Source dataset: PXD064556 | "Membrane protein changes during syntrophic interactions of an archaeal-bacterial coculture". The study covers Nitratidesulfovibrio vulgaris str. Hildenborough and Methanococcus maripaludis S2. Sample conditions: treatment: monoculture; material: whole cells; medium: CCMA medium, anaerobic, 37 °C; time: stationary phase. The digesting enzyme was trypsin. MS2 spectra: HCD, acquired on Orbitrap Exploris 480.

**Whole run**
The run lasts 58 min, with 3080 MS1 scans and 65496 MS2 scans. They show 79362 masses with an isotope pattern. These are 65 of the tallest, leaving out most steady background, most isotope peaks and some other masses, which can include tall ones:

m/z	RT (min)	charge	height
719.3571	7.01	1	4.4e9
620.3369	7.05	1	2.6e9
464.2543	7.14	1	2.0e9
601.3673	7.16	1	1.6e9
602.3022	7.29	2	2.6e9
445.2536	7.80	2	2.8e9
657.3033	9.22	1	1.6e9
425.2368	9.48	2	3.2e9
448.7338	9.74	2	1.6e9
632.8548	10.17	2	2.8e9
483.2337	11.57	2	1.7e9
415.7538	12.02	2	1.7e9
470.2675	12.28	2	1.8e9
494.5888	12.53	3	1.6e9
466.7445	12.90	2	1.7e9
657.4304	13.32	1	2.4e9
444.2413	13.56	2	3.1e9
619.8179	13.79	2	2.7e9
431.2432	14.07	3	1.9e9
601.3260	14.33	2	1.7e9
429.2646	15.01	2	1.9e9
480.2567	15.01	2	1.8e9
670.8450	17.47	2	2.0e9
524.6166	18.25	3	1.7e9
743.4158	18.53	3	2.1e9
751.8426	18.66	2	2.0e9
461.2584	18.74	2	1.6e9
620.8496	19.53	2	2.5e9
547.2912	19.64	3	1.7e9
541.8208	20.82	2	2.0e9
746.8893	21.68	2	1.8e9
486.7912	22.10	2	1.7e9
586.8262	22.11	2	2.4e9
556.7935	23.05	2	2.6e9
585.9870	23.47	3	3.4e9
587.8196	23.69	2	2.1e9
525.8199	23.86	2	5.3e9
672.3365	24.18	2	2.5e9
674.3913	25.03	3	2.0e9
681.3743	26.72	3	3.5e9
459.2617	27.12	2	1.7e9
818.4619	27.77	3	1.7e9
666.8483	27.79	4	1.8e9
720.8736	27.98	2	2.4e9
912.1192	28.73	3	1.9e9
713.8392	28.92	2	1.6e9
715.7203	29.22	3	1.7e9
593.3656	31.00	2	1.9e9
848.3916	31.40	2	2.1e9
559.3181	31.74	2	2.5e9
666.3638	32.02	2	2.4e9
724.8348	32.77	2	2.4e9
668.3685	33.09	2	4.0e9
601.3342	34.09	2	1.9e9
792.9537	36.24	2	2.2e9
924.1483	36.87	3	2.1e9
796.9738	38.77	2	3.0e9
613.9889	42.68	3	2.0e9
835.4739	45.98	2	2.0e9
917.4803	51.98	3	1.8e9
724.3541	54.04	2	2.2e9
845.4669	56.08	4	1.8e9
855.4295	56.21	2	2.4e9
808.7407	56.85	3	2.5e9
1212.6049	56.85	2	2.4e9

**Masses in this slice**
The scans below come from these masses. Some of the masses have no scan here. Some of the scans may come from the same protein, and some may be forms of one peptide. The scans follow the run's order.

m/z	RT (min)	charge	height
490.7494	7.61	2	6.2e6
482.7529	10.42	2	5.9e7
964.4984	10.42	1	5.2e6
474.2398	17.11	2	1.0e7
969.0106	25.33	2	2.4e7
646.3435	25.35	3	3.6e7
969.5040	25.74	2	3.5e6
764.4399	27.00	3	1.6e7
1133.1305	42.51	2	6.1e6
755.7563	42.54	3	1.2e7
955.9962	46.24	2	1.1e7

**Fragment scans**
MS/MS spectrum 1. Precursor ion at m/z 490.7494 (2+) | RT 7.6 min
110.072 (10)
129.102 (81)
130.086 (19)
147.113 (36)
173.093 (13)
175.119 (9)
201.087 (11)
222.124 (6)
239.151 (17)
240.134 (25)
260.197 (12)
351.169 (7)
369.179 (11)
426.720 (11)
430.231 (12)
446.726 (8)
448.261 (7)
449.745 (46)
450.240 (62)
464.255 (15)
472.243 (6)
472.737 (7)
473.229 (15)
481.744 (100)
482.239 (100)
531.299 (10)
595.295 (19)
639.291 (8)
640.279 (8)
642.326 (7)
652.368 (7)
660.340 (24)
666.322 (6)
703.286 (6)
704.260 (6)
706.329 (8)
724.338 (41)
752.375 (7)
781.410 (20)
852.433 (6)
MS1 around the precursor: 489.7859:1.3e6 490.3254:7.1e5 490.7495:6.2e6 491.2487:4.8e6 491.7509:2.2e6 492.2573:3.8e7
Interpretation: QKEMGM(ox)IK (moderate) / QKEM(ox)GMIK (very weak)
Localization is not certain.
Matched peaks (first sequence): y1 at 147.11, y2 at 260.20, y4 at 464.26, y5 at 595.30, y6 at 724.34, y7 at 852.43, y7++ at 426.72, y1-H2O at 129.10, y1-NH3 at 130.09, y5-CH4SO at 531.30, y6-CH4SO at 660.34, y6-H2O at 706.33, b2-H2O at 239.15, b2-NH3 at 240.13, b3-NH3 at 369.18, b6-H2O at 703.29, prec-H2O++ at 481.74, prec-NH3++ at 482.24

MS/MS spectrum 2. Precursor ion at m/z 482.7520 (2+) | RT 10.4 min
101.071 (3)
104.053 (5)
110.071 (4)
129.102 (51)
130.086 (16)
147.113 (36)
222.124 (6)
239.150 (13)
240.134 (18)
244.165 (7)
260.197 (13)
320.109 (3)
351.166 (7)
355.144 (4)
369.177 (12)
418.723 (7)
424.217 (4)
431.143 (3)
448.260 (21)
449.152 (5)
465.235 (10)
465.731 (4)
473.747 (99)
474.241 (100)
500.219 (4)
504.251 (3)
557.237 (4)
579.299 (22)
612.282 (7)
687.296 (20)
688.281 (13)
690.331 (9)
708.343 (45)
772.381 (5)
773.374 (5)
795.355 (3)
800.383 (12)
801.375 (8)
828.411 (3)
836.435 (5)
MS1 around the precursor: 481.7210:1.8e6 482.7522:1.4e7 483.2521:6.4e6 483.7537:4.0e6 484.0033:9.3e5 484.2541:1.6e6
Interpretation: QKEMGMIK (very strong)
Matched peaks: y1 at 147.11, y2 at 260.20, y4 at 448.26, y5 at 579.30, y6 at 708.34, y7 at 836.44, y7++ at 418.72, y1-H2O at 129.10, y1-NH3 at 130.09, y6-H2O at 690.33, b2-H2O at 239.15, b2-NH3 at 240.13, b3-NH3 at 369.18, b4-NH3 at 500.22, b5-NH3 at 557.24, b6-H2O at 687.30, b6-NH3 at 688.28, b7-H2O at 800.38, a1 at 101.07, prec-H2O++ at 473.75, prec-NH3++ at 474.24, internal MGM at 320.11, internal EMGM at 449.15, M immonium at 104.05

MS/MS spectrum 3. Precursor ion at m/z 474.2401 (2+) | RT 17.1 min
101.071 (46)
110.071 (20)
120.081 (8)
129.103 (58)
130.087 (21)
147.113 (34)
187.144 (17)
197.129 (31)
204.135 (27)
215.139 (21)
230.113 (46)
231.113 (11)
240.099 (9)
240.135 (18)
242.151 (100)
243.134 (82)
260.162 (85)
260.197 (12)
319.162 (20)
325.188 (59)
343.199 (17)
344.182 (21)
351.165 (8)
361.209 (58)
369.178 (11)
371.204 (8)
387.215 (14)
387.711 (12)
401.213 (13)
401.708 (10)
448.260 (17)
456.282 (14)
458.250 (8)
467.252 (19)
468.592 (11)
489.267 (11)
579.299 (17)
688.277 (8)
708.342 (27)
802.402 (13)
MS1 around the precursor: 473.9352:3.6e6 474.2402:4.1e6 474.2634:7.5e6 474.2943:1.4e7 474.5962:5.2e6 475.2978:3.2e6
Compared with scan 2, this peptide measures about 17.02 Da lighter. The peaks in common include that scan's y1, y2, y4, y5 and y6.
Interpretation: (pyro)-QKEMGMIK (very strong)
Matched peaks: y1 at 147.11, y2 at 260.20, y4 at 448.26, y5 at 579.30, y6 at 708.34, b2 at 240.14, b3 at 369.18, b6 at 688.28, y1-H2O at 129.10, y1-NH3 at 130.09, b3-H2O at 351.17, Q immonium at 101.07

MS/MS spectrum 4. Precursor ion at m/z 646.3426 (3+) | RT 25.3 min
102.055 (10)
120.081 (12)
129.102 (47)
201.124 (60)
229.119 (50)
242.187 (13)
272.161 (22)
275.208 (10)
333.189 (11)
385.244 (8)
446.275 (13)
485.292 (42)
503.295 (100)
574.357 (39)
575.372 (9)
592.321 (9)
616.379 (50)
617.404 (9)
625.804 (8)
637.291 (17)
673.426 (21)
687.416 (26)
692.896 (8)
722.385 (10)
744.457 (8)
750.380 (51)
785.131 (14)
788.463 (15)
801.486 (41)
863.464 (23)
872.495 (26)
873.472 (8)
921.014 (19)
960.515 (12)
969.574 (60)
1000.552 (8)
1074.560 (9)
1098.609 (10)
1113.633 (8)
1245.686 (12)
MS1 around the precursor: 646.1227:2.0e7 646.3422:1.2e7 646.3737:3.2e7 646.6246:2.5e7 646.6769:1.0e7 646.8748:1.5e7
Interpretation: IAHEEGIINGDTAIGITGR (very strong)
Matched peaks: y3 at 333.19, y4 at 446.28, y5 at 503.30, y6 at 616.38, y7 at 687.42, y8 at 788.46, y10 at 960.52, y11 at 1074.56, b6 at 637.29, b7 at 750.38, b8 at 863.46, b12++ at 625.80, a7 at 722.39, internal GIT at 272.16, internal IGIT at 385.24, E immonium at 102.06

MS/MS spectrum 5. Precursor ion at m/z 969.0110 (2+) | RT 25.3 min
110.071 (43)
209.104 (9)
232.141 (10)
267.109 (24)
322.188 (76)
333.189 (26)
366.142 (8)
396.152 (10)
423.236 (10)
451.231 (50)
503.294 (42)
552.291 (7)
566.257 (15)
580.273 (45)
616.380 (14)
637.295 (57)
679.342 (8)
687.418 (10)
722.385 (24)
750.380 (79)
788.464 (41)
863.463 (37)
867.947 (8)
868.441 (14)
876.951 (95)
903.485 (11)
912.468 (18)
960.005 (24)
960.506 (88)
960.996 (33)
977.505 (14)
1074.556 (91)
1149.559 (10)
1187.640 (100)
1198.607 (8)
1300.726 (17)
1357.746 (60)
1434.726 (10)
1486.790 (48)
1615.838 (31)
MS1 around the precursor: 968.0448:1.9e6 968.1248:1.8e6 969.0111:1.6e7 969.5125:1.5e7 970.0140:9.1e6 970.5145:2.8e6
Same neutral mass as scan 4, at another charge and at about the same time. Recurring here: scan 4's b8, y3, y5, y6, y7, y8, y10 and y11.
Interpretation: IAHEEGIINGDTAIGITGR (very strong)
Matched peaks: y2 at 232.14, y3 at 333.19, y5 at 503.29, y6 at 616.38, y7 at 687.42, y8 at 788.46, y9 at 903.49, y10 at 960.51, y11 at 1074.56, y12 at 1187.64, y13 at 1300.73, y14 at 1357.75, y15 at 1486.79, y16 at 1615.84, y17++ at 876.95, y18++ at 912.47, b3 at 322.19, b4 at 451.23, b5 at 580.27, b6 at 637.30, b7 at 750.38, b8 at 863.46, b9 at 977.51, b11 at 1149.56, b14 at 1434.73, y17-H2O++ at 867.95, y17-NH3++ at 868.44, a4 at 423.24, a7 at 722.39, prec-H2O++ at 960.01, internal AH at 209.10, internal HE at 267.11, internal HEE at 396.15, H immonium at 110.07

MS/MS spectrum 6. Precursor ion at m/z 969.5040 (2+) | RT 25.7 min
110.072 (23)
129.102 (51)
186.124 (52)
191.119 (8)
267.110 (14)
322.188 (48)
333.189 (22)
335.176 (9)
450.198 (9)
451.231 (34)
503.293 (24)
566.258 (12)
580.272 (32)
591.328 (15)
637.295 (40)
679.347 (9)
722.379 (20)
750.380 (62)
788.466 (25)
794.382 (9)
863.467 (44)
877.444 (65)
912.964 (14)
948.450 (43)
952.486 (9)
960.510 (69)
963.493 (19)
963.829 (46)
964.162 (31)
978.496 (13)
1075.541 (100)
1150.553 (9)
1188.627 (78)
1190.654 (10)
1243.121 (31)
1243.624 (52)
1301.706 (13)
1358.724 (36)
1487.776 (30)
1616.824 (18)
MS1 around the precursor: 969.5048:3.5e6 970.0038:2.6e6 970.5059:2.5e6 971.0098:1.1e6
Against scan 5, the neutral mass is about 0.99 Da heavier. Recurring here: that scan's b5, b6, b7, b8, y3, y5, y8 and y10. Moved by the same mass: scan 5's b9 to 978.50, b11 to 1150.55, y11 to 1075.54, y12 to 1188.63, y13 to 1301.71.
Interpretation: IAHEEGIIN(deam)GDTAIGITGR (very strong)
Matched peaks: y3 at 333.19, y5 at 503.29, y8 at 788.47, y10 at 960.51, y11 at 1075.54, y12 at 1188.63, y13 at 1301.71, y14 at 1358.72, y15 at 1487.78, y16 at 1616.82, y17++ at 877.44, y18++ at 912.96, b3 at 322.19, b4 at 451.23, b5 at 580.27, b6 at 637.30, b7 at 750.38, b8 at 863.47, b9 at 978.50, b11 at 1150.55, internal HE at 267.11, H immonium at 110.07

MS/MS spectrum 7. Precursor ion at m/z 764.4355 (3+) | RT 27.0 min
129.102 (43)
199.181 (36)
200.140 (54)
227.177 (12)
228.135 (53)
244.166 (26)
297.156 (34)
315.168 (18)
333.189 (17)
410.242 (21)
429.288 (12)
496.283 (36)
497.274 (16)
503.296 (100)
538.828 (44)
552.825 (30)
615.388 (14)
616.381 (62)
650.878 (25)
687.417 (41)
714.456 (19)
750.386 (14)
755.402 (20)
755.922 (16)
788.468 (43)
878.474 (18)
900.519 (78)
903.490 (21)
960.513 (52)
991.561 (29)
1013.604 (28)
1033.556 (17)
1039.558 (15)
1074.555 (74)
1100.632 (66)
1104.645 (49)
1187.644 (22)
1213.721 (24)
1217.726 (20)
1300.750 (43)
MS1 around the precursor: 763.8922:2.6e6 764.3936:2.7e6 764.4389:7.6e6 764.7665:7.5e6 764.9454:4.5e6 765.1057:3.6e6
Against scan 5, the neutral mass is about 354.28 Da heavier. Recurring here: that scan's y5, y6, y7, y8, y9, y10, y11 and y12. Shifted by that mass: scan 5's b6 to 991.56 (b9 here), b7 to 1104.65 (b10 here), b8 to 1217.73 (b11 here).
Interpretation: LIKIAHEEGIINGDTAIGITGR (very strong)
Matched peaks: y3 at 333.19, y5 at 503.30, y6 at 616.38, y7 at 687.42, y8 at 788.47, y9 at 903.49, y10 at 960.51, y11 at 1074.56, y12 at 1187.64, b2 at 227.18, b9 at 991.56, b9++ at 496.28, b10 at 1104.65, b10++ at 552.83, b11 at 1217.73, a2 at 199.18, internal IN-CO at 200.14, internal IN at 228.14

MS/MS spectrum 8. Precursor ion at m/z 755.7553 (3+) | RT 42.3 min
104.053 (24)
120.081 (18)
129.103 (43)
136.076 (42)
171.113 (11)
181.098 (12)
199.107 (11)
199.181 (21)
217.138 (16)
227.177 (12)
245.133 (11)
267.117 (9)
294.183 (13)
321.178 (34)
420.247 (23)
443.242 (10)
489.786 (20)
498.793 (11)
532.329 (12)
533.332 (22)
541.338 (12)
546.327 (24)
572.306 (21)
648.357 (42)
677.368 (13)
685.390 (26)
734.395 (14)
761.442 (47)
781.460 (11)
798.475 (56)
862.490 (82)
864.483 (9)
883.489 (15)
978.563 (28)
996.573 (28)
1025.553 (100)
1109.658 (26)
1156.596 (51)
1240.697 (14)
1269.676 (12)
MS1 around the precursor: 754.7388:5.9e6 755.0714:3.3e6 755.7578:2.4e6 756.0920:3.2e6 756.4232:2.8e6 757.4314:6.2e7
Interpretation: ILKESNLPTLMYTLDIVSSK (very strong)
Matched peaks: y3 at 321.18, y4 at 420.25, y5 at 533.33, y6 at 648.36, y7 at 761.44, y8 at 862.49, y9 at 1025.55, y10 at 1156.60, y11 at 1269.68, y13++ at 734.40, b2 at 227.18, b6 at 685.39, b7 at 798.48, b9 at 996.57, b9++ at 498.79, b10 at 1109.66, b11 at 1240.70, y1-H2O at 129.10, b9-H2O at 978.56, b9-H2O++ at 489.79, b10-H2O++ at 546.33, a2 at 199.18, internal PT-CO at 171.11, internal PT-H2O at 181.10, internal PT at 199.11, internal LM-CO at 217.14, internal LM at 245.13, M immonium at 104.05, Y immonium at 136.08

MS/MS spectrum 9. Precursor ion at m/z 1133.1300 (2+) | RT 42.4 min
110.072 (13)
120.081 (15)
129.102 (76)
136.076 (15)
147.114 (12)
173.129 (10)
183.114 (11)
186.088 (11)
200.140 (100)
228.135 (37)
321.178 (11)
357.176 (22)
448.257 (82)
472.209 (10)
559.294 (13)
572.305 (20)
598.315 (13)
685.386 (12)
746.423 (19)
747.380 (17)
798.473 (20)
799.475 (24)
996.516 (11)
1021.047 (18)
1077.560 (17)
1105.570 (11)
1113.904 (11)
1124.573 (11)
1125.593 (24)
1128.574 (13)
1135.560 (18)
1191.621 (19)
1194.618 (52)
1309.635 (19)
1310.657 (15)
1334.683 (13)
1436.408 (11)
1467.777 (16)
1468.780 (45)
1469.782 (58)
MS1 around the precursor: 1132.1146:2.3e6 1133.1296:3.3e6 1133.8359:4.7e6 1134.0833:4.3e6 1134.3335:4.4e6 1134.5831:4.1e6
Same neutral mass as scan 8, at another charge and at about the same time. Recurring here: scan 8's b6, b7 and y3.
Interpretation: ILKESNLPTLMYTLDIVSSK (weak)
Matched peaks: y1 at 147.11, y3 at 321.18, y13 at 1467.78, b6 at 685.39, b7 at 798.47, y1-H2O at 129.10, Y immonium at 136.08
Likely co-fragmented peptide: NLEDSIYTKLHFLDGYGLEKISLEKESVDPTSYGIQPGFK, charge 4, m/z 1133.59; its peaks: b2 at 228.14, b3 at 357.18, y4 at 448.26, y7 at 746.42, y9 at 996.52, y11 at 1194.62

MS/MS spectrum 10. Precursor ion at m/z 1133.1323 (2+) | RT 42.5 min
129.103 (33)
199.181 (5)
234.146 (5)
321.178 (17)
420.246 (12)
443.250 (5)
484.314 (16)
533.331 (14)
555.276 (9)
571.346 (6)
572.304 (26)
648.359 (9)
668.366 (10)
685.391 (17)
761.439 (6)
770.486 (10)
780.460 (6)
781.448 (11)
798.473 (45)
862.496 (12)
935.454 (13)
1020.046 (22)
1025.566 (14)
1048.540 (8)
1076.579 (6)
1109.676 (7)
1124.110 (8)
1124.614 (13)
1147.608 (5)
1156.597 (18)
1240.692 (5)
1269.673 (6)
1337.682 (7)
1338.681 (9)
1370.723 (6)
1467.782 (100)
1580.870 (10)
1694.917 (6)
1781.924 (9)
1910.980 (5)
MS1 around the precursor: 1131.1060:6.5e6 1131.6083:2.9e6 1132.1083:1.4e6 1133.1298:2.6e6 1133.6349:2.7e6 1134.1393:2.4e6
Same neutral mass as scan 8, in a different charge state and at about the same time. Recurring here: scan 8's y4, y5, y6, y7, y8, y9, y10 and y11.
Interpretation: ILKESNLPTLMYTLDIVSSK (very strong)
Matched peaks: y2 at 234.15, y3 at 321.18, y4 at 420.25, y5 at 533.33, y6 at 648.36, y7 at 761.44, y8 at 862.50, y9 at 1025.57, y10 at 1156.60, y11 at 1269.67, y12 at 1370.72, y13 at 1467.78, y14 at 1580.87, y15 at 1694.92, y16 at 1781.92, y17 at 1910.98, y18++ at 1020.05, y19++ at 1076.58, b4 at 484.31, b5 at 571.35, b6 at 685.39, b7 at 798.47, b10 at 1109.68, b11 at 1240.69, y1-H2O at 129.10, b6-NH3 at 668.37, b7-H2O at 780.46, b7-NH3 at 781.45, a2 at 199.18, prec-H2O++ at 1124.11, prec-NH3++ at 1124.61, internal TLDI at 443.25

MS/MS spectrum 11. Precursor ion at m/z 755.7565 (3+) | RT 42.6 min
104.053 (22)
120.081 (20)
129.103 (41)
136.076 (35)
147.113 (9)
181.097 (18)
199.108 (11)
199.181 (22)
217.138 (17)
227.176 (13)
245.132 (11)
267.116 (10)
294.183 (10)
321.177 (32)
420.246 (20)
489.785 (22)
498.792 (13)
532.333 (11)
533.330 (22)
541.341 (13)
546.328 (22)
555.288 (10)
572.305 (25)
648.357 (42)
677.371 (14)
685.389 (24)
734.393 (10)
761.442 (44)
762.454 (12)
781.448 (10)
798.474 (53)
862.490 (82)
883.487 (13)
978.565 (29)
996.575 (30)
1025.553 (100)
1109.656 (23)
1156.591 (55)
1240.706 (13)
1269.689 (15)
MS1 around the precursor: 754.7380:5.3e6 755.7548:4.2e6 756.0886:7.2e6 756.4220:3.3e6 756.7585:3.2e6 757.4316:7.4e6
Same neutral mass as scan 10, in a different charge state and at about the same time. Recurring here: scan 10's y4, y5, y6, y7, y8, y9, y10 and y11.
Interpretation: ILKESNLPTLMYTLDIVSSK (very strong)
Matched peaks: y1 at 147.11, y3 at 321.18, y4 at 420.25, y5 at 533.33, y6 at 648.36, y7 at 761.44, y8 at 862.49, y9 at 1025.55, y10 at 1156.59, y11 at 1269.69, y13++ at 734.39, b2 at 227.18, b6 at 685.39, b7 at 798.47, b9 at 996.58, b9++ at 498.79, b10 at 1109.66, b11 at 1240.71, y1-H2O at 129.10, b7-NH3 at 781.45, b9-H2O at 978.57, b9-H2O++ at 489.79, b10-H2O++ at 546.33, a2 at 199.18, internal PT-H2O at 181.10, internal PT at 199.11, internal LM-CO at 217.14, internal LM at 245.13, M immonium at 104.05, Y immonium at 136.08

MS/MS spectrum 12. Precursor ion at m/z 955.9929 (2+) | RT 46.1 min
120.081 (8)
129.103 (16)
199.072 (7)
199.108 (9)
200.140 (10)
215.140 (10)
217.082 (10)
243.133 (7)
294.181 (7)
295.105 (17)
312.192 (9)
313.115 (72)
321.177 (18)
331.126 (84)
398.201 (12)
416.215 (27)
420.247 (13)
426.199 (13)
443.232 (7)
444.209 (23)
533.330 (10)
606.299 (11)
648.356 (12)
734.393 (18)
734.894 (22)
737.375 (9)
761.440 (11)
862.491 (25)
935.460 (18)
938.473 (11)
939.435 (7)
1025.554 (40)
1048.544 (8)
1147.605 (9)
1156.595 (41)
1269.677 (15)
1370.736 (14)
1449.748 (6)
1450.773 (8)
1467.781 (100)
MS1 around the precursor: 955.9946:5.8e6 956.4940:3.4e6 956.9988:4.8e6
Against scan 8, the neutral mass is about 354.27 Da lighter. Shared peaks include scan 8's y5, y6, y7, y8, y9, y10, y11 and y13++. Moved by the same mass: scan 8's b6 to 331.13 (b3 here), b7 to 444.21 (b4 here).
Interpretation: ESNLPTLMYTLDIVSSK (very strong)
Matched peaks: y3 at 321.18, y4 at 420.25, y5 at 533.33, y6 at 648.36, y7 at 761.44, y8 at 862.49, y9 at 1025.55, y10 at 1156.60, y11 at 1269.68, y12 at 1370.74, y13 at 1467.78, y13++ at 734.39, b2 at 217.08, b3 at 331.13, b4 at 444.21, y1-H2O at 129.10, b2-H2O at 199.07, b3-H2O at 313.12, b4-H2O at 426.20, a4 at 416.22, internal PT at 199.11, internal TL at 215.14, internal LPT-H2O at 294.18, internal LPT at 312.19, internal PTLM at 443.23, internal PTLMY at 606.30, y13++ M+1 at 734.89

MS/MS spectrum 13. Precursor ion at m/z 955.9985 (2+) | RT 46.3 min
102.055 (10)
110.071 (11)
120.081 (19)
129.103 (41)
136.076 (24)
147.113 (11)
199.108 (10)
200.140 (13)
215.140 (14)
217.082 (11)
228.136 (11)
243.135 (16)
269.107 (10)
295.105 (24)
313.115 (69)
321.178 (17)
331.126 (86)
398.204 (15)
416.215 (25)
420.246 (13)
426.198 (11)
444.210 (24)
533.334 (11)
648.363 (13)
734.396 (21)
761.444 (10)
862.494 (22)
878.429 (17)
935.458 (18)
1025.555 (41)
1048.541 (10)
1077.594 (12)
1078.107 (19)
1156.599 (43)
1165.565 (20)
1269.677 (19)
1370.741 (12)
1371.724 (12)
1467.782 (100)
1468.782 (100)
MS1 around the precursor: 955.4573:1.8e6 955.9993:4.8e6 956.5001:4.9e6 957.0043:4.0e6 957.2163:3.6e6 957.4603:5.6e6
Same precursor as scan 12 and at about the same time. Shared peaks include that scan's y7, y8, y9, y10, y11, y12, y13 and y13++.
Interpretation: ESNLPTLMYTLDIVSSK (very strong)
Matched peaks: y1 at 147.11, y3 at 321.18, y4 at 420.25, y5 at 533.33, y6 at 648.36, y7 at 761.44, y8 at 862.49, y9 at 1025.56, y10 at 1156.60, y11 at 1269.68, y12 at 1370.74, y13 at 1467.78, y13++ at 734.40, b2 at 217.08, b3 at 331.13, b4 at 444.21, y1-H2O at 129.10, b3-H2O at 313.12, b4-H2O at 426.20, a1 at 102.06, a4 at 416.22, internal PT at 199.11, internal NL-CO at 200.14, internal TL at 215.14, internal NL at 228.14, Y immonium at 136.08, y13 M+1 at 1468.78

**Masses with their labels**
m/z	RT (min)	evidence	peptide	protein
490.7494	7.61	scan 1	QKEMGM(ox)IK (site uncertain)	Conserved hypothetical archaeal protein (Q6LXX3)
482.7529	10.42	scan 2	QKEMGMIK	Conserved hypothetical archaeal protein (Q6LXX3)
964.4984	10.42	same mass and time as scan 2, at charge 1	QKEMGMIK	Conserved hypothetical archaeal protein (Q6LXX3)
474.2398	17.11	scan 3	(pyro)-QKEMGMIK	Conserved hypothetical archaeal protein (Q6LXX3)
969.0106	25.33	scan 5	IAHEEGIINGDTAIGITGR	Conserved hypothetical archaeal protein (Q6LXX3)
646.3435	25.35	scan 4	IAHEEGIINGDTAIGITGR	Conserved hypothetical archaeal protein (Q6LXX3)
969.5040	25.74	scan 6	IAHEEGIIN(deam)GDTAIGITGR	Conserved hypothetical archaeal protein (Q6LXX3)
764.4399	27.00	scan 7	LIKIAHEEGIINGDTAIGITGR	Conserved hypothetical archaeal protein (Q6LXX3)
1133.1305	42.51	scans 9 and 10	ILKESNLPTLMYTLDIVSSK	Conserved hypothetical archaeal protein (Q6LXX3)
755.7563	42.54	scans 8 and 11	ILKESNLPTLMYTLDIVSSK	Conserved hypothetical archaeal protein (Q6LXX3)
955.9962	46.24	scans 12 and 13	ESNLPTLMYTLDIVSSK	Conserved hypothetical archaeal protein (Q6LXX3)

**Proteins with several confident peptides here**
- Scans 1, 2, 3, 4, 5, 6, 7, 8, 10, 11, 12 and 13: 5 peptides of Conserved hypothetical archaeal protein (MMP1223, Q6LXX3). These scans cover residues 367-386, 391-412 and 485-492 of its 492 residues. Scan 9 may belong here too.